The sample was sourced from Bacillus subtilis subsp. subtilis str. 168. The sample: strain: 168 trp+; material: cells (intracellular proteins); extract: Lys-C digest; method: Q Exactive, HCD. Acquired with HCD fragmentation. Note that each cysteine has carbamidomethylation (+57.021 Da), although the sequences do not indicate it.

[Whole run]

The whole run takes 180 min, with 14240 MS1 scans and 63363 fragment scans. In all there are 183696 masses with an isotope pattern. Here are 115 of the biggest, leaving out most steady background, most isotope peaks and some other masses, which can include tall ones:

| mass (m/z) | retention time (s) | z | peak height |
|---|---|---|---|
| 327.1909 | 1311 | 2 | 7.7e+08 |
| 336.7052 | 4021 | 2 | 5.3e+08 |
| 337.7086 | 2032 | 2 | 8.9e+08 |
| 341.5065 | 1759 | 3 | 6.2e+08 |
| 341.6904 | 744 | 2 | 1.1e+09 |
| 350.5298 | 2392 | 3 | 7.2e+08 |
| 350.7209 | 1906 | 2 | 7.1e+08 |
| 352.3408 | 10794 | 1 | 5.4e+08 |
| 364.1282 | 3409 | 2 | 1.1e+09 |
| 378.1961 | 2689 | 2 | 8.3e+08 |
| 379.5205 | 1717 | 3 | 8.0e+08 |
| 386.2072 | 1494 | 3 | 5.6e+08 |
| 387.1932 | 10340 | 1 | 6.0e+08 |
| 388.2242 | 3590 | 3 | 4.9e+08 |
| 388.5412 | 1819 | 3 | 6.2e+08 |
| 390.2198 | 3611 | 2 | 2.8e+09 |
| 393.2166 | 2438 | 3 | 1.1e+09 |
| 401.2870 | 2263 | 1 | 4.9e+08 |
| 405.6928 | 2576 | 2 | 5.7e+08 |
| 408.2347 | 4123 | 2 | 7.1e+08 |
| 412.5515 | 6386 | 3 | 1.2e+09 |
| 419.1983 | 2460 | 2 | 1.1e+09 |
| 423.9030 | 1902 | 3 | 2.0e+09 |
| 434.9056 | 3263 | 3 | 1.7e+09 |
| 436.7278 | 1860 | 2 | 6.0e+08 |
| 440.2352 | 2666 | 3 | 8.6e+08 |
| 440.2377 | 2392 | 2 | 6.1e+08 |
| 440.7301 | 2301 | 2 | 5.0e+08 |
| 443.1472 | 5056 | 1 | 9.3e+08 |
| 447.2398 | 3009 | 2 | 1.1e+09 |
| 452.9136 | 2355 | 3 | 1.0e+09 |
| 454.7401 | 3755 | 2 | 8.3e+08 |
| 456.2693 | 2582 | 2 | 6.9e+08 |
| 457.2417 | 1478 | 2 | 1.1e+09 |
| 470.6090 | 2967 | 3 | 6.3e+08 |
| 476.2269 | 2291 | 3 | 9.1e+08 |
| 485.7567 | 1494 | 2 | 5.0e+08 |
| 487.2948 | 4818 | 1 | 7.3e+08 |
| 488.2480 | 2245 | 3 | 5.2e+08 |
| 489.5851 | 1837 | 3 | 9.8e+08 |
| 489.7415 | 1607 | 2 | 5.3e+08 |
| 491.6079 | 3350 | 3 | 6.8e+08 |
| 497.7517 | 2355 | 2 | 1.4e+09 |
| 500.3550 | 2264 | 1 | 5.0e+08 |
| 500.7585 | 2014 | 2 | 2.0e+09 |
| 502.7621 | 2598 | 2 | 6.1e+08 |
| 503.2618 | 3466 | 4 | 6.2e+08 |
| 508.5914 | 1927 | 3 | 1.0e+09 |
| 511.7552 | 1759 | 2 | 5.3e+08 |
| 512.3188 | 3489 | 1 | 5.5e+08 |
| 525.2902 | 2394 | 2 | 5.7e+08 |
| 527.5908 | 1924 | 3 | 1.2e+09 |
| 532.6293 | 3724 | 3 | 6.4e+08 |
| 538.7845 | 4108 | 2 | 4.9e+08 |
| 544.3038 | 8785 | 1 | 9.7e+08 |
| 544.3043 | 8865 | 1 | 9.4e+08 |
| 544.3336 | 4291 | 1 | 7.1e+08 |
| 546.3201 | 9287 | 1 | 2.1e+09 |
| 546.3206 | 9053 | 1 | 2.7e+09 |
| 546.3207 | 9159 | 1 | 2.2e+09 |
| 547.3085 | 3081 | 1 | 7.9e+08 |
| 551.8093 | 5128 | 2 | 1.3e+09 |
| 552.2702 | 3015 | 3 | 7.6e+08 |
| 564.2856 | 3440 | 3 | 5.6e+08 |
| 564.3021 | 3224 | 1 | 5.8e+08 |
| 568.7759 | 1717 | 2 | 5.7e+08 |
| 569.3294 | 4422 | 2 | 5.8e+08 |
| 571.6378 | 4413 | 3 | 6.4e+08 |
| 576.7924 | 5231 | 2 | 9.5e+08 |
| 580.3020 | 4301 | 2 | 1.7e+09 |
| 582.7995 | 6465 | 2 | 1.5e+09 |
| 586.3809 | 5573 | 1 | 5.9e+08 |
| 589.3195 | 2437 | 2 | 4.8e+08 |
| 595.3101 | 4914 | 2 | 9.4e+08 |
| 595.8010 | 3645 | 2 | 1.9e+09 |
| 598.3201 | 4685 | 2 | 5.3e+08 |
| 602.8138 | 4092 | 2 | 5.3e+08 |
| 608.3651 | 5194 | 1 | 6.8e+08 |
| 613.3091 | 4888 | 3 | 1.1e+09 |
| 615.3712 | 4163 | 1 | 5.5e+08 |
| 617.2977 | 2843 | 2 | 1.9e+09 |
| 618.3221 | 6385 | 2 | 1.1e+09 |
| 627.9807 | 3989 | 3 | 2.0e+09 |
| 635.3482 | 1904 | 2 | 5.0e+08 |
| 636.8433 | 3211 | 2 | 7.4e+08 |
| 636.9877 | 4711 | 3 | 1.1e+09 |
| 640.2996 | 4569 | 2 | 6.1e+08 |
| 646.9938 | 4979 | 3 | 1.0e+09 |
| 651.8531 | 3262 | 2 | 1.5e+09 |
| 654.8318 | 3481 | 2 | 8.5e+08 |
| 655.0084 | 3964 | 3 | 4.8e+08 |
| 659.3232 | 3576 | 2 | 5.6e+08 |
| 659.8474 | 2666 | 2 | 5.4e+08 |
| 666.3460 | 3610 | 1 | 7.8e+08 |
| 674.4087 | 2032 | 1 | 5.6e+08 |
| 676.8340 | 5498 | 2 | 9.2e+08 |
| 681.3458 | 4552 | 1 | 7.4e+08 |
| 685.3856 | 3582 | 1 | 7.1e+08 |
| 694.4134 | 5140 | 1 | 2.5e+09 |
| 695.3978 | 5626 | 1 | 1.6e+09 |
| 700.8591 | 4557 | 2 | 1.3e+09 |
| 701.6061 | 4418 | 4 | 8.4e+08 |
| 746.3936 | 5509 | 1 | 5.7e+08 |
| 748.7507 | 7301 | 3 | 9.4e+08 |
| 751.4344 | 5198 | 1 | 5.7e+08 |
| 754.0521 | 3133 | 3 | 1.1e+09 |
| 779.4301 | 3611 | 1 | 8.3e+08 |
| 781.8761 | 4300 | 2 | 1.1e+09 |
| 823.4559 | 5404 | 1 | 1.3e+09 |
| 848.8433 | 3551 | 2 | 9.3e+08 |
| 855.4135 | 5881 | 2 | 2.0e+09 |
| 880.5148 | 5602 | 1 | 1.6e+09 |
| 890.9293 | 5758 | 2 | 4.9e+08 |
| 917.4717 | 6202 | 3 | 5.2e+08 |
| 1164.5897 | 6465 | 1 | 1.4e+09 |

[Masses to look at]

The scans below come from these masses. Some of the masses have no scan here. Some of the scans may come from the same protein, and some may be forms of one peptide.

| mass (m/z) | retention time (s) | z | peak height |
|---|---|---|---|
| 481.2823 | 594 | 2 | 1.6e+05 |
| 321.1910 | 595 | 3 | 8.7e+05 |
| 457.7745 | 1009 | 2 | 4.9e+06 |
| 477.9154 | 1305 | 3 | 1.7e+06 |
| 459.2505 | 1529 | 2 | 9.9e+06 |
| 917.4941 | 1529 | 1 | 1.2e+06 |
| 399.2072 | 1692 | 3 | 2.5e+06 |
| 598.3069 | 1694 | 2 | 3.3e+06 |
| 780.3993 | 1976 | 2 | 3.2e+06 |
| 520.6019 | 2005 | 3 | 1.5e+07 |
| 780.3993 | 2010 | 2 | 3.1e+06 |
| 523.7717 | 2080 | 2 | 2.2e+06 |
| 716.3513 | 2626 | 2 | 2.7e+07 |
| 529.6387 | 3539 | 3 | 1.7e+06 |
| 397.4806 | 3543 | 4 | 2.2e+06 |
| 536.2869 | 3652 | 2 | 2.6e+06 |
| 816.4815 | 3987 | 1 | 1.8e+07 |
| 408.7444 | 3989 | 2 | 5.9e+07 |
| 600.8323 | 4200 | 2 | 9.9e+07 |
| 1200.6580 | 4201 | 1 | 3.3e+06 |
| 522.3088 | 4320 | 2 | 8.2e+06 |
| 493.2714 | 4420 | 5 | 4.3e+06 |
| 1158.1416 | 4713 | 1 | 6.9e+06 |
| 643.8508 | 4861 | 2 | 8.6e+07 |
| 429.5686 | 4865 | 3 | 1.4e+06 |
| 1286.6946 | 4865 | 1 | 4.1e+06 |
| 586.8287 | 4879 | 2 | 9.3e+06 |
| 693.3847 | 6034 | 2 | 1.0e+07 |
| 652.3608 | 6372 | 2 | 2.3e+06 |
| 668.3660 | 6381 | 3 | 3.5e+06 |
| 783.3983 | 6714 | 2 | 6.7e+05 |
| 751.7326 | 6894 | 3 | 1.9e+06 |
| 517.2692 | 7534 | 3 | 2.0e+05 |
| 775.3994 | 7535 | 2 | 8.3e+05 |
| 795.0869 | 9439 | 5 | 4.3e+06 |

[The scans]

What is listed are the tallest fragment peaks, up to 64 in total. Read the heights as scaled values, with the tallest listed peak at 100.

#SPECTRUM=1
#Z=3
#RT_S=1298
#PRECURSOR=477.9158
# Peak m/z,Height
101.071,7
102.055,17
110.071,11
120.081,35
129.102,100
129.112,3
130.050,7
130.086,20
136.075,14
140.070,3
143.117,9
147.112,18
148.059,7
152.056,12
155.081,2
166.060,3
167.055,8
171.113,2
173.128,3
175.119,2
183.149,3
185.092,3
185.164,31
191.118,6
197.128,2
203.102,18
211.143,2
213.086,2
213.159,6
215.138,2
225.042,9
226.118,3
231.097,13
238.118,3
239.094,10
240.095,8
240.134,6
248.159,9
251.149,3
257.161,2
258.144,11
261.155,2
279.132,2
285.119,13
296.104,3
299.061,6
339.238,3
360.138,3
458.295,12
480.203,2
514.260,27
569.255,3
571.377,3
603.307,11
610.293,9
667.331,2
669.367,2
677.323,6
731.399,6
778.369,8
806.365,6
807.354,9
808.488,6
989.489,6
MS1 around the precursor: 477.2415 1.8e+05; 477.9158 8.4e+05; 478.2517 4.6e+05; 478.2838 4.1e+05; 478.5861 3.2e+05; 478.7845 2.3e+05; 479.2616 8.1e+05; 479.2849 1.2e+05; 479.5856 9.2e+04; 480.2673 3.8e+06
Fragment assignments:
m/z 147.112: y1+ +K
m/z 603.307: y5+
m/z 731.399: y6+ +K
m/z 989.489: y8+ +EE
m/z 610.293: y10++ +TE
m/z 213.159: b2+ +VI
m/z 129.102: y1-H2O+
m/z 130.086: y1-NH3+
m/z 257.161: y2-H2O+
m/z 258.144: y2-NH3+
m/z 514.260: y4-H2O+
m/z 185.164: a2+
m/z 360.138: internal-TEE
m/z 101.071: imm(Q)
m/z 102.055: imm(E)
Sequence: VITEEEKAEQQK
How sure: high, 90%
Protein: UPF0291 protein YnzC (ynzC, O31818)

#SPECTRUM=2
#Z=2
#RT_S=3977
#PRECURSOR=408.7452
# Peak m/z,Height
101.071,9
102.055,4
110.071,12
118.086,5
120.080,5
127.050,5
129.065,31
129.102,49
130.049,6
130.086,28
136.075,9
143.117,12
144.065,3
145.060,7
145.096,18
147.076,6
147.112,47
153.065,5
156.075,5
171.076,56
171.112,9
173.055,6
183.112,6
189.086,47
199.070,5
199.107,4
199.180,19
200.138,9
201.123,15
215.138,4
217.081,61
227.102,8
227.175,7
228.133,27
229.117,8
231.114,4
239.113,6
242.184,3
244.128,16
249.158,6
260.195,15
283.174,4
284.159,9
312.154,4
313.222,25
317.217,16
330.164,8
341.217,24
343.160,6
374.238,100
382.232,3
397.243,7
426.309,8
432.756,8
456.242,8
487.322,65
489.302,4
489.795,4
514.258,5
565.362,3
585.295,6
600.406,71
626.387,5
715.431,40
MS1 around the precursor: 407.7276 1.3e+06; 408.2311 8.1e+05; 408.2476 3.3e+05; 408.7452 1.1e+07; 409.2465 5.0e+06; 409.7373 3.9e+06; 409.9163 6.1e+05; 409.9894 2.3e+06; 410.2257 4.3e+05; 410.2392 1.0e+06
Fragment assignments:
m/z 147.112: y1+ +K
m/z 260.195: y2+ +I
m/z 317.217: y3+ +G
m/z 374.238: y4+ +G
m/z 487.322: y5+ +I
m/z 600.406: y6+ +L
m/z 715.431: y7+ +D
m/z 217.081: b2+ +TD
m/z 330.164: b3+ +L
m/z 129.102: y1-H2O+
m/z 130.086: y1-NH3+
m/z 242.184: y2-H2O+
m/z 199.070: b2-H2O+
m/z 312.154: b3-H2O+
m/z 189.086: a2+
m/z 143.117: internal-IG-CO
m/z 171.112: internal-IG
m/z 199.180: internal-LI-CO
m/z 201.123: internal-DL-CO
m/z 227.175: internal-LI
m/z 228.133: internal-IGG
m/z 229.117: internal-DL
m/z 341.217: internal-LIGG
Sequence: TDLIGGIK
How sure: very high, 99%
Protein: ATP synthase subunit delta (atpH, P37811)

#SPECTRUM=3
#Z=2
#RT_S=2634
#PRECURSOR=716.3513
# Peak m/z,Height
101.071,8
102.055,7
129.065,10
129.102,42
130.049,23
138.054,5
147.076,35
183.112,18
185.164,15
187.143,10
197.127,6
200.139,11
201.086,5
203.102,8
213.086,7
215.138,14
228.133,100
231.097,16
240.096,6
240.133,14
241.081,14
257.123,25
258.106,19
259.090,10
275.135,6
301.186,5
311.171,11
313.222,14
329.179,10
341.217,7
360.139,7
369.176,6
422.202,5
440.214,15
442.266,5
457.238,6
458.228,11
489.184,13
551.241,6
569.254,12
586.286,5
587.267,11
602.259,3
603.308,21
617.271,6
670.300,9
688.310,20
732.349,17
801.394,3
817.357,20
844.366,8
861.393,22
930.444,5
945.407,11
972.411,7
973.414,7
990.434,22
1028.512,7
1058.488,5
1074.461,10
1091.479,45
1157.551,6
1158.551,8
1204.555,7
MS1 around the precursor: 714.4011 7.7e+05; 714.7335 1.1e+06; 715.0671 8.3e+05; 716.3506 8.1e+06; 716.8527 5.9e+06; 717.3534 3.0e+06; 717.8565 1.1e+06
Fragment assignments:
m/z 147.076: y1+ +Q
m/z 275.135: y2+ +Q
m/z 603.308: y5+ +KAE
m/z 732.349: y6+ +E
m/z 861.393: y7+ +E
m/z 990.434: y8+ +E
m/z 1091.479: y9+ +T
m/z 1204.555: y10+ +I
m/z 129.065: b2+ +AG
m/z 228.133: b3+ +V
m/z 341.217: b4+ +I
m/z 442.266: b5+ +T
m/z 130.049: y1-NH3+
m/z 257.123: y2-H2O+
m/z 258.106: y2-NH3+
m/z 586.286: y5-NH3+
m/z 844.366: y7-NH3+
m/z 973.414: y8-NH3+
m/z 1074.461: y9-NH3+
m/z 101.071: a2+
m/z 200.139: a3+
m/z 313.222: a4+
m/z 187.143: internal-IT-CO
m/z 197.127: internal-IT-H2O
m/z 201.086: internal-AE
m/z 203.102: internal-TE-CO
m/z 213.086: internal-TE-H2O
m/z 215.138: internal-IT
m/z 231.097: internal-TE
m/z 241.081: internal-EE-H2O
m/z 259.090: internal-EE
m/z 311.171: internal-EKA-H2O
m/z 329.179: internal-EKA
m/z 360.139: internal-TEE
m/z 457.238: internal-KAEQ
m/z 489.184: internal-TEEE
m/z 102.055: imm(E)
Sequence: AGVITEEEKAEQQ
How sure: very high, 99%
Protein: UPF0291 protein YnzC (ynzC, O31818)

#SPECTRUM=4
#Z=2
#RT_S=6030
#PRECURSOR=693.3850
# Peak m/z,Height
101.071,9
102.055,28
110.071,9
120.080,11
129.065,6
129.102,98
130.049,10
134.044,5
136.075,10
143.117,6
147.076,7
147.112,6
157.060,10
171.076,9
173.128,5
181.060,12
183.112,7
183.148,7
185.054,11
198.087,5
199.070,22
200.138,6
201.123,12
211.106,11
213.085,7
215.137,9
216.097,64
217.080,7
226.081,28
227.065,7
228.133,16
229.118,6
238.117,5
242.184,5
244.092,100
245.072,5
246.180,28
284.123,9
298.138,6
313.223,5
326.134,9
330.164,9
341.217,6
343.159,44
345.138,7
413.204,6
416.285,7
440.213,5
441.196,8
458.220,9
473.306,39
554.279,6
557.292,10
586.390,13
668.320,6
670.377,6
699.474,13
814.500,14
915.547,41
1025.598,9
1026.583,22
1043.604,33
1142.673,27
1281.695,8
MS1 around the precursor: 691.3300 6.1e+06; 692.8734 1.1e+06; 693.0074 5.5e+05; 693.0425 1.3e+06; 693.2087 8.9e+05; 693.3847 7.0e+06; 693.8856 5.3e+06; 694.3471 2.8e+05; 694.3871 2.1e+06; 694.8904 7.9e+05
Fragment assignments:
m/z 246.180: y2+ +KV
m/z 416.285: y4+ +GI
m/z 473.306: y5+ +G
m/z 586.390: y6+ +I
m/z 699.474: y7+ +L
m/z 814.500: y8+ +D
m/z 915.547: y9+ +T
m/z 1043.604: y10+ +Q
m/z 1142.673: y11+ +V
m/z 244.092: b2+ +NE
m/z 343.159: b3+ +V
m/z 1025.598: y10-H2O+
m/z 1026.583: y10-NH3+
m/z 226.081: b2-H2O+
m/z 227.065: b2-NH3+
m/z 326.134: b3-NH3+
m/z 216.097: a2+
m/z 199.070: internal-TD-H2O
m/z 200.138: internal-VQ-CO
m/z 201.123: internal-EV-CO
m/z 211.106: internal-EV-H2O
m/z 217.080: internal-TD
m/z 228.133: internal-VQ
m/z 229.118: internal-EV
m/z 242.184: internal-IK
m/z 330.164: internal-TDL
m/z 341.217: internal-LIGG
m/z 345.138: internal-QTD
m/z 458.220: internal-EVQT
m/z 101.071: imm(Q)
m/z 102.055: imm(E)
Sequence: NEVQTDLIGGIKV
How sure: very high, 99%
Protein: ATP synthase subunit delta (atpH, P37811)

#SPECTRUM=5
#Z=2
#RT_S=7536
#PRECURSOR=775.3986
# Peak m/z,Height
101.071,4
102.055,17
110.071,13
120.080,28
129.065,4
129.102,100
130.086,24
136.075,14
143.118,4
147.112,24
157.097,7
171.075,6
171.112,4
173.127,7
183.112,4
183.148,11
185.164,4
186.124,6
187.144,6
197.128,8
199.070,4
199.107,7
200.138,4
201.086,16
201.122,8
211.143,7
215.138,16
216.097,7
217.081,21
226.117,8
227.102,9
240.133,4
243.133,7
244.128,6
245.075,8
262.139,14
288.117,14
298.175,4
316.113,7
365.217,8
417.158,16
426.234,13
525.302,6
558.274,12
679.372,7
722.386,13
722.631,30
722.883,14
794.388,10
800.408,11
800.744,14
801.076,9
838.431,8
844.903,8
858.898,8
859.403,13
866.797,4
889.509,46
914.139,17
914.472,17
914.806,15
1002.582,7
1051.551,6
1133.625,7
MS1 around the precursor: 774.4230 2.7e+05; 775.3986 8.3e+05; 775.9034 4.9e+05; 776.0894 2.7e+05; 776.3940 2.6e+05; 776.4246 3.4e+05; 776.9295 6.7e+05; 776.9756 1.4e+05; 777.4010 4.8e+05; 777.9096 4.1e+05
Fragment assignments:
m/z 147.112: y1+ +K
m/z 365.217: y3+ +FA
m/z 679.372: y6+ +SQV
m/z 889.509: y8+ +PL
m/z 1002.582: y9+ +L
m/z 1133.625: y10+ +M
m/z 217.081: b2+ +TD
m/z 288.117: b3+ +A
m/z 417.158: b4+ +E
m/z 129.102: y1-H2O+
m/z 130.086: y1-NH3+
m/z 200.138: y2-H2O+
m/z 201.122: y2-NH3+
m/z 199.070: b2-H2O+
m/z 298.175: internal-PLS
m/z 316.113: internal-DAE
m/z 426.234: internal-PLSQ
m/z 525.302: internal-PLSQV
m/z 101.071: imm(Q)
m/z 102.055: imm(E)
m/z 120.080: imm(F)
Sequence: TDAEMLPLSQVFAK
How sure: very high, 99%
Protein: ATP synthase subunit delta (atpH, P37811)

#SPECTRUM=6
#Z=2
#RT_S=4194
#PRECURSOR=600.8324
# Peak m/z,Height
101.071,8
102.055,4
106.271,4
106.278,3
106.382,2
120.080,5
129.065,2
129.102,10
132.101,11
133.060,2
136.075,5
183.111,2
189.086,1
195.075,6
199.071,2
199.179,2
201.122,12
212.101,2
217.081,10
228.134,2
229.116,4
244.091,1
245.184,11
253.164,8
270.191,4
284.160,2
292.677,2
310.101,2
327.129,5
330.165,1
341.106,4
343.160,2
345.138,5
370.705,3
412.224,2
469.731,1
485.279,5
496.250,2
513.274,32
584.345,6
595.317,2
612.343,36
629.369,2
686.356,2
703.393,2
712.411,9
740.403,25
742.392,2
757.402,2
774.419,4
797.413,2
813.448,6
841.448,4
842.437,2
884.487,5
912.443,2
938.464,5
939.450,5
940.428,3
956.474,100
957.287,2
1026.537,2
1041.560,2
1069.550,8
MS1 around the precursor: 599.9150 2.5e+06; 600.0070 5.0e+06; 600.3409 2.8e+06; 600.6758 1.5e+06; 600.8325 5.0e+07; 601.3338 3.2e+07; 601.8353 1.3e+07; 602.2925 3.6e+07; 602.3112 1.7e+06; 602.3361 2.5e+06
Fragment assignments:
m/z 132.101: y1+ +I
m/z 245.184: y2+ +L
m/z 270.191: b2+ +IR
m/z 513.274: b4+ +NE
m/z 612.343: b5+ +V
m/z 740.403: b6+ +Q
m/z 370.705: b6++
m/z 841.448: b7+ +T
m/z 956.474: b8+ +D
m/z 1069.550: b9+ +L
m/z 253.164: b2-NH3+
m/z 496.250: b4-NH3+
m/z 595.317: b5-NH3+
m/z 412.224: b7-H2O++
m/z 938.464: b8-H2O+
m/z 939.450: b8-NH3+
m/z 469.731: b8-H2O++
m/z 485.279: a4+
m/z 584.345: a5+
m/z 712.411: a6+
m/z 813.448: a7+
m/z 1041.560: a9+
m/z 189.086: internal-TD-CO
m/z 199.071: internal-TD-H2O
m/z 201.122: internal-EV-CO
m/z 217.081: internal-TD
m/z 228.134: internal-VQ
m/z 229.116: internal-EV
m/z 244.091: internal-NE
m/z 327.129: internal-QTD-H2O
m/z 330.165: internal-TDL
m/z 343.160: internal-NEV
m/z 345.138: internal-QTD
m/z 101.071: imm(Q)
m/z 102.055: imm(E)
Sequence: IRNEVQTDLI
How sure: very high, 99%
Protein: ATP synthase subunit delta (atpH, P37811)

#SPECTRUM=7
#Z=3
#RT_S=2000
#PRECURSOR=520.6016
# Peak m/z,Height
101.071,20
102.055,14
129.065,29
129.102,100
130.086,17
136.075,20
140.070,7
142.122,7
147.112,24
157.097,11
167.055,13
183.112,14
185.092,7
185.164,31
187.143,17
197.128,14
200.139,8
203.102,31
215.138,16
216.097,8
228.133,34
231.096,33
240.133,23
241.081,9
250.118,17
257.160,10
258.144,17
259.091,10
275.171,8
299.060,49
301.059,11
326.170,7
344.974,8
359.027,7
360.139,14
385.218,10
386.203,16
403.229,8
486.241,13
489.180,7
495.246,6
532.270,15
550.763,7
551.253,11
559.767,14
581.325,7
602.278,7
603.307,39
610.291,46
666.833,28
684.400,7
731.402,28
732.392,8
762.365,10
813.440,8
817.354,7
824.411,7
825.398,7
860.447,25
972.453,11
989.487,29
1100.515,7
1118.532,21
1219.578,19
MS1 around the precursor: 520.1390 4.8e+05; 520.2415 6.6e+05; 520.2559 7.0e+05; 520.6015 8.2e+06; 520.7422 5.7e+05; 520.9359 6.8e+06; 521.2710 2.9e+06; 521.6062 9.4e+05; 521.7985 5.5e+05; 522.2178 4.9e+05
Against scan 1, the neutral mass is about 128.06 Da heavier. The peaks in common include scan 1's y1+, y5+, y6+, y8+ and y10++.
Fragment assignments:
m/z 147.112: y1+ +K
m/z 275.171: y2+ +Q
m/z 403.229: y3+ +Q
m/z 532.270: y4+ +E
m/z 603.307: y5+ +A
m/z 731.402: y6+ +K
m/z 860.447: y7+ +E
m/z 989.487: y8+ +E
m/z 495.246: y8++
m/z 1118.532: y9+ +E
m/z 559.767: y9++
m/z 1219.578: y10+ +T
m/z 610.291: y10++
m/z 666.833: y11++ +I
m/z 129.065: b2+ +AG
m/z 228.133: b3+ +V
m/z 129.102: y1-H2O+
m/z 130.086: y1-NH3+
m/z 257.160: y2-H2O+
m/z 258.144: y2-NH3+
m/z 385.218: y3-H2O+
m/z 386.203: y3-NH3+
m/z 972.453: y8-NH3+
m/z 486.241: y8-H2O++
m/z 1100.515: y9-H2O+
m/z 550.763: y9-H2O++
m/z 551.253: y9-NH3++
m/z 101.071: a2+
m/z 200.139: a3+
m/z 157.097: internal-GV
m/z 187.143: internal-IT-CO
m/z 197.128: internal-IT-H2O
m/z 203.102: internal-TE-CO
m/z 215.138: internal-IT
m/z 231.096: internal-TE
m/z 241.081: internal-EE-H2O
m/z 259.091: internal-EE
m/z 360.139: internal-TEE
m/z 489.180: internal-TEEE
m/z 102.055: imm(E)
Sequence: AGVITEEEKAEQQK
How sure: very high, 99%
Protein: UPF0291 protein YnzC (ynzC, O31818)

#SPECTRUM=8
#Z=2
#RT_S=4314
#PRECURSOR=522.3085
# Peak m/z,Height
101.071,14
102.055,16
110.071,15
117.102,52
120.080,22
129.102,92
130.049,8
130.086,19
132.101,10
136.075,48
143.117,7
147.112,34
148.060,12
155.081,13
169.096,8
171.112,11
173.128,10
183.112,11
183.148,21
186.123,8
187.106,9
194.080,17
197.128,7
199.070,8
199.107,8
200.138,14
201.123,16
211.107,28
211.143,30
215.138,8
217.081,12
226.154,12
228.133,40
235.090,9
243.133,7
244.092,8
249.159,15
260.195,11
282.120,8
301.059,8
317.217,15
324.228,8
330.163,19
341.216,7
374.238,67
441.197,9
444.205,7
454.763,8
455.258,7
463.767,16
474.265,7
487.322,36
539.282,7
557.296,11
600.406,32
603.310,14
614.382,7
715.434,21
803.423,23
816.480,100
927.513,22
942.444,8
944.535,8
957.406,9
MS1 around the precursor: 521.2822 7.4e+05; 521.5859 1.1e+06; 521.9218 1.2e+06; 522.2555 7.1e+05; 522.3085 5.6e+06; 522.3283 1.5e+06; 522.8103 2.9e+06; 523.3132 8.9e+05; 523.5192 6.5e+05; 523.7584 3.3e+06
Relative to scan 2, this peptide measures about 227.13 Da heavier. Shared peaks include that scan's y1+, y2+, y3+, y4+, y5+, y6+ and y7+. Moved by the same mass: that scan's b2+ to 444.205 (b4+ here), b3+ to 557.296 (b5+ here).
Fragment assignments:
m/z 147.112: y1+ +K
m/z 260.195: y2+ +I
m/z 317.217: y3+ +G
m/z 374.238: y4+ +G
m/z 487.322: y5+ +I
m/z 600.406: y6+ +L
m/z 715.434: y7+ +D
m/z 816.480: y8+ +T
m/z 944.535: y9+ +Q
m/z 228.133: b2+ +VQ
m/z 444.205: b4+ +TD
m/z 557.296: b5+ +L
m/z 129.102: y1-H2O+
m/z 130.086: y1-NH3+
m/z 927.513: y9-NH3+
m/z 463.767: y9-H2O++
m/z 211.107: b2-NH3+
m/z 539.282: b5-H2O+
m/z 200.138: a2+
m/z 143.117: internal-IG-CO
m/z 171.112: internal-IG
m/z 199.070: internal-TD-H2O
m/z 217.081: internal-TD
m/z 330.163: internal-TDL
m/z 341.216: internal-LIGG
m/z 101.071: imm(Q)
Sequence: VQTDLIGGIK
How sure: very high, 99%
Protein: ATP synthase subunit delta (atpH, P37811)

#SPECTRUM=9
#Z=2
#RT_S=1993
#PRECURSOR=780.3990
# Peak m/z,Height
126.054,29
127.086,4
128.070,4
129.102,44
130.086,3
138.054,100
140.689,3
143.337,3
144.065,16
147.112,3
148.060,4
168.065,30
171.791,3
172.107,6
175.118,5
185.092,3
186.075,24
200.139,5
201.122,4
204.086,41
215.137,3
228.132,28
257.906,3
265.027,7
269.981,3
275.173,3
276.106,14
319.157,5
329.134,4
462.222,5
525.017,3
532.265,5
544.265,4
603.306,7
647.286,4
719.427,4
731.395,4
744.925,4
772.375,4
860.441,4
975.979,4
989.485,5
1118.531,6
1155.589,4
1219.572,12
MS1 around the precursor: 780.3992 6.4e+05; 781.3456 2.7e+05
Same neutral mass as scan 7, at another charge and at about the same time. The peaks in common include scan 7's y2+, y4+, y5+, y6+, y7+, y8+, y9+ and y10+.
Fragment assignments:
m/z 147.112: y1+ +K
m/z 275.173: y2+ +Q
m/z 532.265: y4+ +EQ
m/z 603.306: y5+ +A
m/z 731.395: y6+ +K
m/z 860.441: y7+ +E
m/z 989.485: y8+ +E
m/z 1118.531: y9+ +E
m/z 1219.572: y10+ +T
m/z 228.132: b3+ +AGV
m/z 129.102: y1-H2O+
m/z 130.086: y1-NH3+
m/z 200.139: a3+
Sequence: AGVITEEEKAEQQK
How sure: very high, 99%
Protein: UPF0291 protein YnzC (ynzC, O31818)

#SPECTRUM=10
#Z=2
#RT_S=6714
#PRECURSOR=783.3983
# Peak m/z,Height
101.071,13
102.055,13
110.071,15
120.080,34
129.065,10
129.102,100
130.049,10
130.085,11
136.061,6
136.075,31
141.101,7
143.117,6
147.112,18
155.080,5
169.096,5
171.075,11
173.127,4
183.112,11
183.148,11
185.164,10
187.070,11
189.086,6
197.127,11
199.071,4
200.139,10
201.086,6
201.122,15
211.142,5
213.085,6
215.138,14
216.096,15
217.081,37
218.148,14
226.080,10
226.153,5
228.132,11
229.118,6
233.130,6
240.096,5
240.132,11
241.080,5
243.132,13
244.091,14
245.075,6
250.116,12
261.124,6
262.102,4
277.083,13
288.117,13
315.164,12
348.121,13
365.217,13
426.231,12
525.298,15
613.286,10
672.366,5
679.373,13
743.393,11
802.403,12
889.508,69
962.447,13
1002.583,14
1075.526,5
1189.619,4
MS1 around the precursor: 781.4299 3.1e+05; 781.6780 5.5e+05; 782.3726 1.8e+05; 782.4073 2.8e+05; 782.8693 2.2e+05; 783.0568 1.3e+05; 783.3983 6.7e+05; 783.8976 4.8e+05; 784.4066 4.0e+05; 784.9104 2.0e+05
Against scan 5, this peptide measures about 16.00 Da heavier. Shared peaks include that scan's b2+, b3+, y1+, y3+, y6+, y8+ and y9+.
Fragment assignments:
m/z 147.112: y1+ +K
m/z 218.148: y2+ +A
m/z 365.217: y3+ +F
m/z 679.373: y6+ +SQV
m/z 889.508: y8+ +PL
m/z 1002.583: y9+ +L
m/z 217.081: b2+ +TD
m/z 288.117: b3+ +A
m/z 129.102: y1-H2O+
m/z 130.085: y1-NH3+
m/z 200.139: y2-H2O+
m/z 201.122: y2-NH3+
m/z 199.071: b2-H2O+
m/z 189.086: a2+
m/z 315.164: internal-SQV
m/z 348.121: internal-AEM[+15.9949]
m/z 426.231: internal-PLSQ
m/z 525.298: internal-PLSQV
m/z 672.366: internal-PLSQVF
m/z 101.071: imm(Q)
m/z 102.055: imm(E)
m/z 120.080: imm(F)
Sequence: TDAEM[+15.9949]LPLSQVFAK
How sure: very high, 99%
Protein: ATP synthase subunit delta (atpH, P37811)

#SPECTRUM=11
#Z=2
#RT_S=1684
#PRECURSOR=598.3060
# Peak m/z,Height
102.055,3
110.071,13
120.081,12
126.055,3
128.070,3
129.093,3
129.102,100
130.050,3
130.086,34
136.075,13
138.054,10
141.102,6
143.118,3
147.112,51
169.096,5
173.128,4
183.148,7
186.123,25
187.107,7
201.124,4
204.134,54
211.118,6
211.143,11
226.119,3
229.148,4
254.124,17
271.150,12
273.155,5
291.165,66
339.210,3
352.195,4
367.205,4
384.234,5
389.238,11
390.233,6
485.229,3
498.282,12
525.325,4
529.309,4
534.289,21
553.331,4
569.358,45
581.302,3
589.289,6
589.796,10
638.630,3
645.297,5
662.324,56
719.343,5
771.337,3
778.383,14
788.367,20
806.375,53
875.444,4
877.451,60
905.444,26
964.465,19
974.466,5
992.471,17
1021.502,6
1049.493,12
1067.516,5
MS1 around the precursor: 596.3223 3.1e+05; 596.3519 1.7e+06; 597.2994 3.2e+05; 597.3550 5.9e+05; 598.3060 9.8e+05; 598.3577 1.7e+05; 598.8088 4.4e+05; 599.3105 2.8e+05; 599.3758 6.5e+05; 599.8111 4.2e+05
Fragment assignments:
m/z 147.112: y1+ +K
m/z 204.134: y2+ +G
m/z 291.165: y3+ +S
m/z 390.233: y4+ +V
m/z 534.289: y6+ +GS
m/z 271.150: b2+ +NR
m/z 384.234: b3+ +I
m/z 662.324: b5+ +YD
m/z 719.343: b6+ +G
m/z 806.375: b7+ +S
m/z 905.444: b8+ +V
m/z 992.471: b9+ +S
m/z 1049.493: b10+ +G
m/z 129.102: y1-H2O+
m/z 130.086: y1-NH3+
m/z 186.123: y2-H2O+
m/z 187.107: y2-NH3+
m/z 273.155: y3-H2O+
m/z 254.124: b2-NH3+
m/z 367.205: b3-NH3+
m/z 645.297: b5-NH3+
m/z 788.367: b7-H2O+
m/z 974.466: b9-H2O+
m/z 778.383: a7+
m/z 877.451: a8+
m/z 1021.502: a10+
m/z 589.796: precursor-NH3++
m/z 136.075: imm(Y)
Sequence: NRIYDGSVSGK
How sure: very high, 99%
Protein: ATP synthase subunit delta (atpH, P37811)

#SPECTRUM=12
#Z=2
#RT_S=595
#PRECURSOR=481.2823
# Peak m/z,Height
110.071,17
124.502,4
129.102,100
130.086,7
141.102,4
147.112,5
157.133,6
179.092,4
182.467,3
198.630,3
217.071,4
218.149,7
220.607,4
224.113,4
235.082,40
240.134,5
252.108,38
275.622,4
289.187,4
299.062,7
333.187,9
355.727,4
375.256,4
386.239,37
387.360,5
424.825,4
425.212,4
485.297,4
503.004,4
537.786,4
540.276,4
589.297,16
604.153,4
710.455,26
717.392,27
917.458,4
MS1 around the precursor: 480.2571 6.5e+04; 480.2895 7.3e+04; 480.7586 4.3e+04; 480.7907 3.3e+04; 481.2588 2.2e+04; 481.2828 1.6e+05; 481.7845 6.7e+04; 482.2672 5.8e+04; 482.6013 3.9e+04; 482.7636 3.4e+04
Fragment assignments:
m/z 147.112: y1+ +K
m/z 218.149: y2+ +A
m/z 289.187: y3+ +A
m/z 386.239: y4+ +P
m/z 710.455: y7+ +PKV
m/z 355.727: y7++
m/z 252.108: b2+ +NH
m/z 129.102: y1-H2O+
m/z 130.086: y1-NH3+
m/z 235.082: b2-NH3+
m/z 224.113: a2+
m/z 240.134: internal-PAA
m/z 110.071: imm(H)
Sequence: NHPKVPAAK
How sure: very high, 99%
Protein: ATP synthase subunit delta (atpH, P37811)

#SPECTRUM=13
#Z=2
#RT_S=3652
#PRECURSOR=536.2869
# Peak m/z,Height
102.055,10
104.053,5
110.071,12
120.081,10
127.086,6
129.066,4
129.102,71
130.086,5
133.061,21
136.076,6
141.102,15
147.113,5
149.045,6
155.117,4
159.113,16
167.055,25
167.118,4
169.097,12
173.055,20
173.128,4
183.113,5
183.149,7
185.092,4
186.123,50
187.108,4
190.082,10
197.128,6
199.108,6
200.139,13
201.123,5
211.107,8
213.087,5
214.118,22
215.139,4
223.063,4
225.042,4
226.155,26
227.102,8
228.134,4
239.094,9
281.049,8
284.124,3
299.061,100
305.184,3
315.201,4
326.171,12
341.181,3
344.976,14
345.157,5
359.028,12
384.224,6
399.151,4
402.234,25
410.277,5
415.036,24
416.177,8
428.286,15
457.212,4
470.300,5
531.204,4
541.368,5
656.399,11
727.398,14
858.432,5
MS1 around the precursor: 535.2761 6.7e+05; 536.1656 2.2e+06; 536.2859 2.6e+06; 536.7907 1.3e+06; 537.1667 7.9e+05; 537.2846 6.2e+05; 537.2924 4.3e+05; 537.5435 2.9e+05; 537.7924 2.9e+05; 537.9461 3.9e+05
Fragment assignments:
m/z 133.061: y1+ +N
m/z 190.082: y2+ +G
m/z 416.177: y4+ +PE
m/z 531.204: y5+ +D
m/z 187.108: b2+ +SV
m/z 315.201: b3+ +K
m/z 428.286: b4+ +I
m/z 541.368: b5+ +I
m/z 656.399: b6+ +D
m/z 173.055: y2-NH3+
m/z 399.151: y4-NH3+
m/z 169.097: b2-H2O+
m/z 410.277: b4-H2O+
m/z 159.113: a2+
m/z 102.055: imm(E)
Sequence: SVKIIDPEGN
How sure: very high, 99%
Protein: UPF0291 protein YnzC (ynzC, O31818)

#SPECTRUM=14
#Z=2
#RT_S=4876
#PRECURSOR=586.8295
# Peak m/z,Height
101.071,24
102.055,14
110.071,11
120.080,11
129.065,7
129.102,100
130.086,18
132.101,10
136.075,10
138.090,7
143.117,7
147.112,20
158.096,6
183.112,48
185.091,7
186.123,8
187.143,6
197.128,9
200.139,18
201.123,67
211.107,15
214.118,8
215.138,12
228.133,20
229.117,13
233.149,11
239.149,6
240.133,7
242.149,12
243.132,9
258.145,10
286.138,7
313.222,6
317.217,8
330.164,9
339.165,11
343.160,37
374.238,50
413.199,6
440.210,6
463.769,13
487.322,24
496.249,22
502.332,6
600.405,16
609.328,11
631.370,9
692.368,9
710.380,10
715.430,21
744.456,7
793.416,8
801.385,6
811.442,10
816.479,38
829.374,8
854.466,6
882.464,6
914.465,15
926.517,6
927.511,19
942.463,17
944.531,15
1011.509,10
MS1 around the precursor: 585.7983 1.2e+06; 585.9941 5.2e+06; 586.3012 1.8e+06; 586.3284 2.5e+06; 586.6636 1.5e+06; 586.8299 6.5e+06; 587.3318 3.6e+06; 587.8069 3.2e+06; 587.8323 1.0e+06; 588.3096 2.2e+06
Relative to scan 8, this peptide measures about 129.04 Da heavier. The peaks in common include that scan's y1+, y3+, y4+, y5+, y6+, y7+, y8+ and y9+.
Fragment assignments:
m/z 147.112: y1+ +K
m/z 317.217: y3+ +GI
m/z 374.238: y4+ +G
m/z 487.322: y5+ +I
m/z 600.405: y6+ +L
m/z 715.430: y7+ +D
m/z 816.479: y8+ +T
m/z 944.531: y9+ +Q
m/z 229.117: b2+ +EV
m/z 129.102: y1-H2O+
m/z 130.086: y1-NH3+
m/z 926.517: y9-H2O+
m/z 927.511: y9-NH3+
m/z 463.769: y9-H2O++
m/z 211.107: b2-H2O+
m/z 339.165: b3-H2O+
m/z 440.210: b4-H2O+
m/z 102.055: a1+
m/z 201.123: a2+
m/z 228.133: internal-IGG
m/z 330.164: internal-TDL
m/z 101.071: imm(Q)
Sequence: EVQTDLIGGIK
How sure: very high, 99%
Protein: ATP synthase subunit delta (atpH, P37811)

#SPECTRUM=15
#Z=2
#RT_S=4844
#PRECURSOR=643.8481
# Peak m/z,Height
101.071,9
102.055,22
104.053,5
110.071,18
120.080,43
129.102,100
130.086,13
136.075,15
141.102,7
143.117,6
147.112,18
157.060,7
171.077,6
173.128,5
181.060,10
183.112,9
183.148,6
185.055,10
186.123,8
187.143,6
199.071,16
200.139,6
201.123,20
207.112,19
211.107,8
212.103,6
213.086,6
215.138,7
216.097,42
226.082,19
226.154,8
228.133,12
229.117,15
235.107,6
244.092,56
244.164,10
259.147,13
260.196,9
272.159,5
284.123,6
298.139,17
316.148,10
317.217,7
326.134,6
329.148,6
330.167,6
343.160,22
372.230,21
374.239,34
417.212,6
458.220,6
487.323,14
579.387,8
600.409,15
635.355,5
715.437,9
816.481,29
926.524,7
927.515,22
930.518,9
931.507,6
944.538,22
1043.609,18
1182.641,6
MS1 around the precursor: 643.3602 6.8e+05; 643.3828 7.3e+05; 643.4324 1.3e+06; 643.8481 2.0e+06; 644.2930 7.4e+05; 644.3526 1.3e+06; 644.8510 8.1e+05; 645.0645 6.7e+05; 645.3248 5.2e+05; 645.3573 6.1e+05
Relative to scan 4, this peptide measures about 99.07 Da lighter. Recurring here: scan 4's b2+ and b3+. Shifted by that mass: scan 4's y2+ to 147.112 (y1+ here), y4+ to 317.217 (y3+ here), y5+ to 374.239 (y4+ here), y6+ to 487.323 (y5+ here), y7+ to 600.409 (y6+ here).
Fragment assignments:
m/z 147.112: y1+ +K
m/z 260.196: y2+ +I
m/z 317.217: y3+ +G
m/z 374.239: y4+ +G
m/z 487.323: y5+ +I
m/z 600.409: y6+ +L
m/z 715.437: y7+ +D
m/z 816.481: y8+ +T
m/z 944.538: y9+ +Q
m/z 1043.609: y10+ +V
m/z 244.092: b2+ +NE
m/z 343.160: b3+ +V
m/z 129.102: y1-H2O+
m/z 130.086: y1-NH3+
m/z 926.524: y9-H2O+
m/z 927.515: y9-NH3+
m/z 226.082: b2-H2O+
m/z 326.134: b3-NH3+
m/z 216.097: a2+
m/z 228.133: internal-IGG
m/z 330.167: internal-TDL
m/z 458.220: internal-EVQT
m/z 101.071: imm(Q)
m/z 102.055: imm(E)
Sequence: NEVQTDLIGGIK
How sure: very high, 99%
Protein: ATP synthase subunit delta (atpH, P37811)

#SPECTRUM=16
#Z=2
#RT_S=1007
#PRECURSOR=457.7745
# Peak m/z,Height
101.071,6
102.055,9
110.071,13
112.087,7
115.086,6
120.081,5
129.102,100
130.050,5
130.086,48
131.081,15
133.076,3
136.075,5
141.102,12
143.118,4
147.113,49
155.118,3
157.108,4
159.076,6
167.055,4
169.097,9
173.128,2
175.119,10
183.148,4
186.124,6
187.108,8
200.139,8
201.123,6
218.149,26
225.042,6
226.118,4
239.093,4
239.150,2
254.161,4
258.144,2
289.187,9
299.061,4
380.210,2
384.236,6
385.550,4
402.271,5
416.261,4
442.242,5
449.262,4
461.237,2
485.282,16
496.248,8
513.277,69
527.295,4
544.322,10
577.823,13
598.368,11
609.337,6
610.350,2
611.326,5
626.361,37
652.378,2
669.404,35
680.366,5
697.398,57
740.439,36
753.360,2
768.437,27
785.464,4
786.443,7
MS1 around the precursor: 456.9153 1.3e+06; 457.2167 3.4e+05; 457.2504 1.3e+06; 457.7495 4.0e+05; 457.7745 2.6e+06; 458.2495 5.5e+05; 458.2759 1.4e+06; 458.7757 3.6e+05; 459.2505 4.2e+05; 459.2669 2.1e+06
Fragment assignments:
m/z 147.113: y1+ +K
m/z 218.149: y2+ +A
m/z 289.187: y3+ +A
m/z 402.271: y4+ +L
m/z 384.236: b3+ +RIN
m/z 513.277: b4+ +E
m/z 626.361: b5+ +L
m/z 697.398: b6+ +A
m/z 768.437: b7+ +A
m/z 129.102: y1-H2O+
m/z 130.086: y1-NH3+
m/z 200.139: y2-H2O+
m/z 201.123: y2-NH3+
m/z 496.248: b4-NH3+
m/z 609.337: b5-NH3+
m/z 680.366: b6-NH3+
m/z 485.282: a4+
m/z 598.368: a5+
m/z 669.404: a6+
m/z 740.439: a7+
m/z 449.262: precursor-NH3++
m/z 102.055: imm(E)
m/z 112.087: imm(R-NH3)
Sequence: RINELAAK
How sure: very high, 99%
Protein: UPF0291 protein YnzC (ynzC, O31818)

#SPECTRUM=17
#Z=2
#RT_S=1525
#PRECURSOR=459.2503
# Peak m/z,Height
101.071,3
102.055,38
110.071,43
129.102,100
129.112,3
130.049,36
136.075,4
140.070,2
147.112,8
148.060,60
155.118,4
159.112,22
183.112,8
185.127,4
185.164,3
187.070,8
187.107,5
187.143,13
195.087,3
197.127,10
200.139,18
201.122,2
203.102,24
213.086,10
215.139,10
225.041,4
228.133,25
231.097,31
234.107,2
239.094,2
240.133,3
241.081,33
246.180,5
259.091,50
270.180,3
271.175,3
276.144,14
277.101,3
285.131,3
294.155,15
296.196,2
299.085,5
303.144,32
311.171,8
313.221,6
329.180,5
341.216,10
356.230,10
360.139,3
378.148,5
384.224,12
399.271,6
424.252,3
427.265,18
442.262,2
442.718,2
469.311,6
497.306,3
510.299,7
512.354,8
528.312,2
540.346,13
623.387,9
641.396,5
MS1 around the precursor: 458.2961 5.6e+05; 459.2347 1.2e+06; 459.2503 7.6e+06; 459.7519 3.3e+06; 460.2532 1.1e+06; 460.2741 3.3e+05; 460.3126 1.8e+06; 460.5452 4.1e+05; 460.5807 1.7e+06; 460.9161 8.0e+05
Fragment assignments:
m/z 148.060: y1+ +E
m/z 277.101: y2+ +E
m/z 378.148: y3+ +T
m/z 200.139: b2+ +AK
m/z 271.175: b3+ +A
m/z 427.265: b5+ +GV
m/z 540.346: b6+ +I
m/z 641.396: b7+ +T
m/z 130.049: y1-H2O+
m/z 259.091: y2-H2O+
m/z 360.139: y3-H2O+
m/z 183.112: b2-NH3+
m/z 311.171: b4-NH3+
m/z 623.387: b7-H2O+
m/z 399.271: a5+
m/z 512.354: a6+
m/z 228.133: internal-AGV
m/z 270.180: internal-GVI
m/z 341.216: internal-AGVI
m/z 356.230: internal-KAGV
m/z 102.055: imm(E)
Sequence: AKAGVITEE
How sure: very high, 99%
Protein: UPF0291 protein YnzC (ynzC, O31818)

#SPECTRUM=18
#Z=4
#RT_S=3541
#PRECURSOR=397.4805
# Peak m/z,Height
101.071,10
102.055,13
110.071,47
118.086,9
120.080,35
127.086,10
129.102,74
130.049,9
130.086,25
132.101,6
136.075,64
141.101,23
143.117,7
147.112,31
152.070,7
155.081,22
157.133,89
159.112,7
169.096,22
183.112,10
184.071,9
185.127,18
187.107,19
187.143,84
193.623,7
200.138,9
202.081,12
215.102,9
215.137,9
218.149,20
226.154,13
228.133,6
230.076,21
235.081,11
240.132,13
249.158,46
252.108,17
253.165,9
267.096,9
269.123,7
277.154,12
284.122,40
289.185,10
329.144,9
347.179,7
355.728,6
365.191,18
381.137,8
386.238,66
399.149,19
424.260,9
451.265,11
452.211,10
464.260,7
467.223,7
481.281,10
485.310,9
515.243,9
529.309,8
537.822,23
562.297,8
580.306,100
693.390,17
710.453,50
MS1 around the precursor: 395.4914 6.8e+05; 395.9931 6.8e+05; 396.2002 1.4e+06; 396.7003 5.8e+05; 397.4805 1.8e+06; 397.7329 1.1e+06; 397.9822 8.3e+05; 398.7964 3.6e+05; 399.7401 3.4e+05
Against scan 12, the neutral mass is about 625.34 Da heavier. Recurring here: scan 12's y1+, y2+, y3+, y4+, y7+ and y7++.
Fragment assignments:
m/z 147.112: y1+ +K
m/z 218.149: y2+ +A
m/z 289.185: y3+ +A
m/z 386.238: y4+ +P
m/z 193.623: y4++
m/z 485.310: y5+ +V
m/z 710.453: y7+ +PK
m/z 355.728: y7++
m/z 424.260: y8++ +H
m/z 481.281: y9++ +N
m/z 537.822: y10++ +L
m/z 185.127: b2+ +AL
m/z 129.102: y1-H2O+
m/z 130.086: y1-NH3+
m/z 200.138: y2-H2O+
m/z 529.309: y10-NH3++
m/z 157.133: a2+
m/z 240.132: internal-PAA
m/z 329.144: internal-NDV
m/z 365.191: internal-LNH
m/z 464.260: internal-VLNH
m/z 110.071: imm(H)
Sequence: ALNDVLNHPKVPAAK
How sure: very high, 99%
Protein: ATP synthase subunit delta (atpH, P37811)

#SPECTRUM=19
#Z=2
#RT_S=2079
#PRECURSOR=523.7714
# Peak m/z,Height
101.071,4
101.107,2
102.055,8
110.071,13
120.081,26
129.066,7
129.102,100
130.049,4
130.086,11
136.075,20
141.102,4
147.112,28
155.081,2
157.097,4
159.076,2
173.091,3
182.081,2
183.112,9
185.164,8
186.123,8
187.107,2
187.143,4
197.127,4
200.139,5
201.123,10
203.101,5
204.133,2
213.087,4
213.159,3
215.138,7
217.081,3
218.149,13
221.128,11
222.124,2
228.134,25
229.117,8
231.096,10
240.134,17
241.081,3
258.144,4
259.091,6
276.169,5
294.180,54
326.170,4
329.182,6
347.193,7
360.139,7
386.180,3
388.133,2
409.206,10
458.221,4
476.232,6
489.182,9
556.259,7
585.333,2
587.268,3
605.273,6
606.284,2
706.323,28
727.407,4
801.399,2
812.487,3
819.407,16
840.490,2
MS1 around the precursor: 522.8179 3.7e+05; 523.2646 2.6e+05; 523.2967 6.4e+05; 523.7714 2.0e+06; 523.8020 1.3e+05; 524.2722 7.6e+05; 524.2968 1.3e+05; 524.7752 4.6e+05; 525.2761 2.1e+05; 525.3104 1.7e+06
Compared with scan 3, the neutral mass is about 385.16 Da lighter. Recurring here: that scan's b2+ and b3+. Moved by the same mass: scan 3's y5+ to 218.149 (y2+ here), y6+ to 347.193 (y3+ here), y7+ to 476.232 (y4+ here), y8+ to 605.273 (y5+ here), y9+ to 706.323 (y6+ here).
Fragment assignments:
m/z 218.149: y2+ +KA
m/z 347.193: y3+ +E
m/z 476.232: y4+ +E
m/z 605.273: y5+ +E
m/z 706.323: y6+ +T
m/z 819.407: y7+ +I
m/z 129.066: b2+ +AG
m/z 228.134: b3+ +V
m/z 201.123: y2-NH3+
m/z 329.182: y3-H2O+
m/z 458.221: y4-H2O+
m/z 587.268: y5-H2O+
m/z 801.399: y7-H2O+
m/z 101.071: a2+
m/z 200.139: a3+
m/z 360.139: internal-TEE
m/z 388.133: internal-EEE
m/z 489.182: internal-TEEE
m/z 101.107: imm(K)
m/z 102.055: imm(E)
Sequence: AGVITEEEKA
How sure: very high, 99%
Protein: UPF0291 protein YnzC (ynzC, O31818)

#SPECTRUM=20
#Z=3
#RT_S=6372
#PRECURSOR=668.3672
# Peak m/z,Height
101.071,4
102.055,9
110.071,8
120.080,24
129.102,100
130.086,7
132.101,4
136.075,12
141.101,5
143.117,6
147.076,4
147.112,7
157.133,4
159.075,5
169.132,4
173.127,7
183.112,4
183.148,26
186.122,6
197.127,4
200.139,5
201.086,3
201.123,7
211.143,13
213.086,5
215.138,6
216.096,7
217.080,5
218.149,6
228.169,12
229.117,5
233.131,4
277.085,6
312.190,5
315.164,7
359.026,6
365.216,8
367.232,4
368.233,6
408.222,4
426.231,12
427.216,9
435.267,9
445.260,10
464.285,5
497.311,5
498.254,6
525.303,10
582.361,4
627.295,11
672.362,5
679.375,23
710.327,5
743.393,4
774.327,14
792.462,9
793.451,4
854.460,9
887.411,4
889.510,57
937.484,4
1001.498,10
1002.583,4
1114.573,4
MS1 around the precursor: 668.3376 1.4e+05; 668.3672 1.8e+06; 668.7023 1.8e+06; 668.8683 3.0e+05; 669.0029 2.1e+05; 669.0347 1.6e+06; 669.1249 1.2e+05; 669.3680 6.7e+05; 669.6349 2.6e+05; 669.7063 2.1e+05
Against scan 10, the neutral mass is about 437.30 Da heavier. Recurring here: scan 10's y1+, y2+, y3+, y6+, y8+ and y9+.
Fragment assignments:
m/z 147.112: y1+ +K
m/z 218.149: y2+ +A
m/z 365.216: y3+ +F
m/z 183.112: y3++
m/z 464.285: y4+ +V
m/z 679.375: y6+ +SQ
m/z 792.462: y7+ +L
m/z 889.510: y8+ +P
m/z 445.260: y8++
m/z 1002.583: y9+ +L
m/z 228.169: b2+ +VK
m/z 854.460: b8+
m/z 1001.498: b9+ +M[+15.9949]
m/z 1114.573: b10+ +L
m/z 129.102: y1-H2O+
m/z 130.086: y1-NH3+
m/z 200.139: y2-H2O+
m/z 201.123: y2-NH3+
m/z 211.143: b2-NH3+
m/z 312.190: internal-PLT
m/z 315.164: internal-SQV
m/z 426.231: internal-PLSQ
m/z 427.216: internal-PLTD
m/z 498.254: internal-PLTDA
m/z 525.303: internal-PLSQV
m/z 627.295: internal-PLTDAE
m/z 101.071: imm(Q)
m/z 102.055: imm(E)
m/z 120.080: imm(F)
Sequence: VKPLTDAEM[+15.9949]LPLSQVFAK
How sure: very high, 99%
Protein: ATP synthase subunit delta (atpH, P37811)

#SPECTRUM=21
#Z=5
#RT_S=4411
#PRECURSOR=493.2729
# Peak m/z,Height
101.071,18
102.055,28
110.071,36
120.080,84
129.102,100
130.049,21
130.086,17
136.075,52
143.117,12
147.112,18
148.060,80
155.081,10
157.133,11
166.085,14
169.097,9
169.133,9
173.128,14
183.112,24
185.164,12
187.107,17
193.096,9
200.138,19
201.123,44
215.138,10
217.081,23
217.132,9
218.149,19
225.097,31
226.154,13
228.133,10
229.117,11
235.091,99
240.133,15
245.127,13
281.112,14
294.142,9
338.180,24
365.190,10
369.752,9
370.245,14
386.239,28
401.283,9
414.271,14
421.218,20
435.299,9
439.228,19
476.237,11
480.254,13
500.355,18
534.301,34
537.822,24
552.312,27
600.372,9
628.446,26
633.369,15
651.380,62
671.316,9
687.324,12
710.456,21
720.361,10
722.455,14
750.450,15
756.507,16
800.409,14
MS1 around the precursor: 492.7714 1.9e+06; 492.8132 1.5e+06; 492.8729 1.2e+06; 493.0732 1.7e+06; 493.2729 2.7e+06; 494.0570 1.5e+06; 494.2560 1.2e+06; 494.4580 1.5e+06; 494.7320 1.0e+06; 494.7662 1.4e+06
Fragment assignments:
m/z 147.112: y1+ +K
m/z 218.149: y2+ +A
m/z 386.239: y4+ +PA
m/z 710.456: y7+ +PKV
m/z 537.822: y10++ +LNH
m/z 228.133: b2+ +QV
m/z 129.102: y1-H2O+
m/z 130.086: y1-NH3+
m/z 201.123: y2-NH3+
m/z 101.071: a1+
m/z 200.138: a2+
m/z 240.133: internal-PAA
m/z 365.190: internal-LNH
m/z 102.055: imm(E)
m/z 110.071: imm(H)
m/z 120.080: imm(F)
Sequence: QVFQNEKALNDVLNHPKVPAAK selected as M+2
How sure: moderate, 70%
Alternatives: QVFQN[+0.9840]EKALNDVLNHPKVPAAK selected as M+1 [very low, 5%]; QVFQNEKALN[+0.9840]DVLNHPKVPAAK selected as M+1 [very low, 5%]
The 1 Da shift has two readings: isotope or deamidation.
Protein: ATP synthase subunit delta (atpH, P37811)

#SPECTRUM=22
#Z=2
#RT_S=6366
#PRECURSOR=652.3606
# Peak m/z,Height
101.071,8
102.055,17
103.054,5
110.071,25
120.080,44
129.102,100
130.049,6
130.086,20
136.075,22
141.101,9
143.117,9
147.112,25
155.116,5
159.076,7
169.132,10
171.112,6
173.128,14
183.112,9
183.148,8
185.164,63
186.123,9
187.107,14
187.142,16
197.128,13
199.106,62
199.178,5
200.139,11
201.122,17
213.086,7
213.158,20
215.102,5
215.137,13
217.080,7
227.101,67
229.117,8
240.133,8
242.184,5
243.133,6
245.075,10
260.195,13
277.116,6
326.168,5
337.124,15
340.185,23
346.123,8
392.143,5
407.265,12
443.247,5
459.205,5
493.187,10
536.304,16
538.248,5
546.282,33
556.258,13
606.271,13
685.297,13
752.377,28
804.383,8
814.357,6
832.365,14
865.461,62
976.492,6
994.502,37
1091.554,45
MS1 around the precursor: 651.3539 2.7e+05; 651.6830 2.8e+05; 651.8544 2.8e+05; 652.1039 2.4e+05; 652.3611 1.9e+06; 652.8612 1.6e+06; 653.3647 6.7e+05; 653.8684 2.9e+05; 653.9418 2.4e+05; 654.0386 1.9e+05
Fragment assignments:
m/z 147.112: y1+ +K
m/z 260.195: y2+ +I
m/z 407.265: y3+ +F
m/z 536.304: y4+ +E
m/z 326.168: y5++ +D
m/z 752.377: y6+ +T
m/z 865.461: y7+ +L
m/z 994.502: y8+ +E
m/z 1091.554: y9+ +P
m/z 546.282: y9++
m/z 213.158: b2+ +IV
m/z 129.102: y1-H2O+
m/z 130.086: y1-NH3+
m/z 242.184: y2-H2O+
m/z 976.492: y8-H2O+
m/z 185.164: a2+
m/z 340.185: internal-PEL
m/z 346.123: internal-TDE
m/z 392.143: internal-DEF
m/z 459.205: internal-ELTD
m/z 493.187: internal-TDEF
m/z 556.258: internal-PELTD
m/z 685.297: internal-PELTDE
m/z 102.055: imm(E)
m/z 120.080: imm(F)
Sequence: IVPELTDEFIK
How sure: very high, 99%
Protein: ATP synthase subunit delta (atpH, P37811)

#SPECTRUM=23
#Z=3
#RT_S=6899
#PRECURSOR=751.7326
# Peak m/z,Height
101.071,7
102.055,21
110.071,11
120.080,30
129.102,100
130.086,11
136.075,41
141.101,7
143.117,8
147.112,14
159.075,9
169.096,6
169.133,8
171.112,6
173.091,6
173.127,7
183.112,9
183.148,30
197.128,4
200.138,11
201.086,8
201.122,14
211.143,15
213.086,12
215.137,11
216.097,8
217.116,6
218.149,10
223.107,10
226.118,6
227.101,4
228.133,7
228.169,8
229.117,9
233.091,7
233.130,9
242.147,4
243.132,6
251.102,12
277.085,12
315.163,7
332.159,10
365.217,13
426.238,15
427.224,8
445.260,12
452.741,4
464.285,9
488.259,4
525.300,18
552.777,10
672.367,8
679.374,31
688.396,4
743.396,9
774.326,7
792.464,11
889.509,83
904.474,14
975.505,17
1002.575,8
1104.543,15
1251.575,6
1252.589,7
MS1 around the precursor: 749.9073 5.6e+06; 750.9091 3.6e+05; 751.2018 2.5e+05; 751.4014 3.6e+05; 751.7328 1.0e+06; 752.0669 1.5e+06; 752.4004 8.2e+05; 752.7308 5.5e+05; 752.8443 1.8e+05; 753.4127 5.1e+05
Compared with scan 20, the neutral mass is about 250.10 Da heavier. The peaks in common include scan 20's y2+, y3+, y3++, y4+, y6+, y7+, y8+ and y8++. Shifted by that mass: that scan's b8+ to 1104.543 (b10+ here).
Fragment assignments:
m/z 147.112: y1+ +K
m/z 218.149: y2+ +A
m/z 365.217: y3+ +F
m/z 183.112: y3++
m/z 464.285: y4+ +V
m/z 679.374: y6+ +SQ
m/z 792.464: y7+ +L
m/z 889.509: y8+ +P
m/z 445.260: y8++
m/z 251.102: b2+ +YS
m/z 688.396: b6+
m/z 904.474: b8+ +TD
m/z 452.741: b8++
m/z 975.505: b9+ +A
m/z 488.259: b9++
m/z 1104.543: b10+ +E
m/z 552.777: b10++
m/z 129.102: y1-H2O+
m/z 130.086: y1-NH3+
m/z 200.138: y2-H2O+
m/z 201.122: y2-NH3+
m/z 233.091: b2-H2O+
m/z 332.159: b3-H2O+
m/z 223.107: a2+
m/z 173.091: internal-AE-CO
m/z 183.148: internal-PL-CO
m/z 197.128: internal-LT-H2O
m/z 201.086: internal-AE
m/z 211.143: internal-PL
m/z 215.137: internal-LT
m/z 216.097: internal-SQ
m/z 228.133: internal-QV
m/z 228.169: internal-VK
m/z 277.085: internal-EM[+15.9949]
m/z 315.163: internal-SQV
m/z 525.300: internal-PLSQV
m/z 672.367: internal-PLSQVF
m/z 101.071: imm(Q)
m/z 102.055: imm(E)
m/z 120.080: imm(F)
m/z 136.075: imm(Y)
Sequence: YSVKPLTDAEM[+15.9949]LPLSQVFAK
How sure: very high, 99%
Protein: ATP synthase subunit delta (atpH, P37811)

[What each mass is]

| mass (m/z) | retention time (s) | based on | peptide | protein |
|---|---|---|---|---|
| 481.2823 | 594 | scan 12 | NHPKVPAAK | atpH |
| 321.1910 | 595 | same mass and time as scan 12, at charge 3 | NHPKVPAAK | atpH |
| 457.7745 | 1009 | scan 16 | RINELAAK | ynzC |
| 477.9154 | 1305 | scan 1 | VITEEEKAEQQK | ynzC |
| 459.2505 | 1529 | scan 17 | AKAGVITEE | ynzC |
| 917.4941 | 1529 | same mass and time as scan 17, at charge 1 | AKAGVITEE | ynzC |
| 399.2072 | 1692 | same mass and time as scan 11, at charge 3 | NRIYDGSVSGK | atpH |
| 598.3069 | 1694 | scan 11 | NRIYDGSVSGK | atpH |
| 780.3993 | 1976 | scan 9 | AGVITEEEKAEQQK | ynzC |
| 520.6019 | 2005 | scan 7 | AGVITEEEKAEQQK | ynzC |
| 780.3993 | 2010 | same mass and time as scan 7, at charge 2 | AGVITEEEKAEQQK | ynzC |
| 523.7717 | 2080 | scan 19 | AGVITEEEKA | ynzC |
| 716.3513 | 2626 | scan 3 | AGVITEEEKAEQQ | ynzC |
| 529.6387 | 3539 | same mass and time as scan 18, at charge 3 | ALNDVLNHPKVPAAK | atpH |
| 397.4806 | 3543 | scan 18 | ALNDVLNHPKVPAAK | atpH |
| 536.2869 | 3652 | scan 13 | SVKIIDPEGN | ynzC |
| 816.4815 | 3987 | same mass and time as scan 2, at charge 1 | TDLIGGIK | atpH |
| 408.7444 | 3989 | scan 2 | TDLIGGIK | atpH |
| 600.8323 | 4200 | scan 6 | IRNEVQTDLI | atpH |
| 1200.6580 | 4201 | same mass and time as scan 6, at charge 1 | IRNEVQTDLI | atpH |
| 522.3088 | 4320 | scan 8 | VQTDLIGGIK | atpH |
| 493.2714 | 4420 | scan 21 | QVFQNEKALNDVLNHPKVPAAK selected as M+2 (uncertain) | atpH |
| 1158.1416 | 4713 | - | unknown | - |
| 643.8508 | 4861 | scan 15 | NEVQTDLIGGIK | atpH |
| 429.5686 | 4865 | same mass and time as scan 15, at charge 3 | NEVQTDLIGGIK | atpH |
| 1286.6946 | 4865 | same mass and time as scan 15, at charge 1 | NEVQTDLIGGIK | atpH |
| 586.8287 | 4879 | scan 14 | EVQTDLIGGIK | atpH |
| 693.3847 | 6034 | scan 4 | NEVQTDLIGGIKV | atpH |
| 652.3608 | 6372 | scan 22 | IVPELTDEFIK | atpH |
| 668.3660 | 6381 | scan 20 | VKPLTDAEM[+15.9949]LPLSQVFAK | atpH |
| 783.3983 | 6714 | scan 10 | TDAEM[+15.9949]LPLSQVFAK | atpH |
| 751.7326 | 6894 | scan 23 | YSVKPLTDAEM[+15.9949]LPLSQVFAK | atpH |
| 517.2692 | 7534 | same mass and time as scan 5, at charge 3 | TDAEMLPLSQVFAK | atpH |
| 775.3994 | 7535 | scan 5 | TDAEMLPLSQVFAK | atpH |
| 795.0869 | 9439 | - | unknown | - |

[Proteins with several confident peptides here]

- Scans 1, 3, 7, 9, 13, 16, 17 and 19: 7 peptides of UPF0291 protein YnzC (ynzC, O31818). These scans cover residues 9-32 and 51-60 of its 77 residues.
- Scans 2, 4, 5, 6, 8, 10, 11, 12, 14, 15, 18, 20, 21, 22 and 23: 14 peptides of ATP synthase subunit delta (atpH, P37811). These scans cover residues 36-57, 88-98, 112-131, 140-154 and 158-168 of its 181 residues.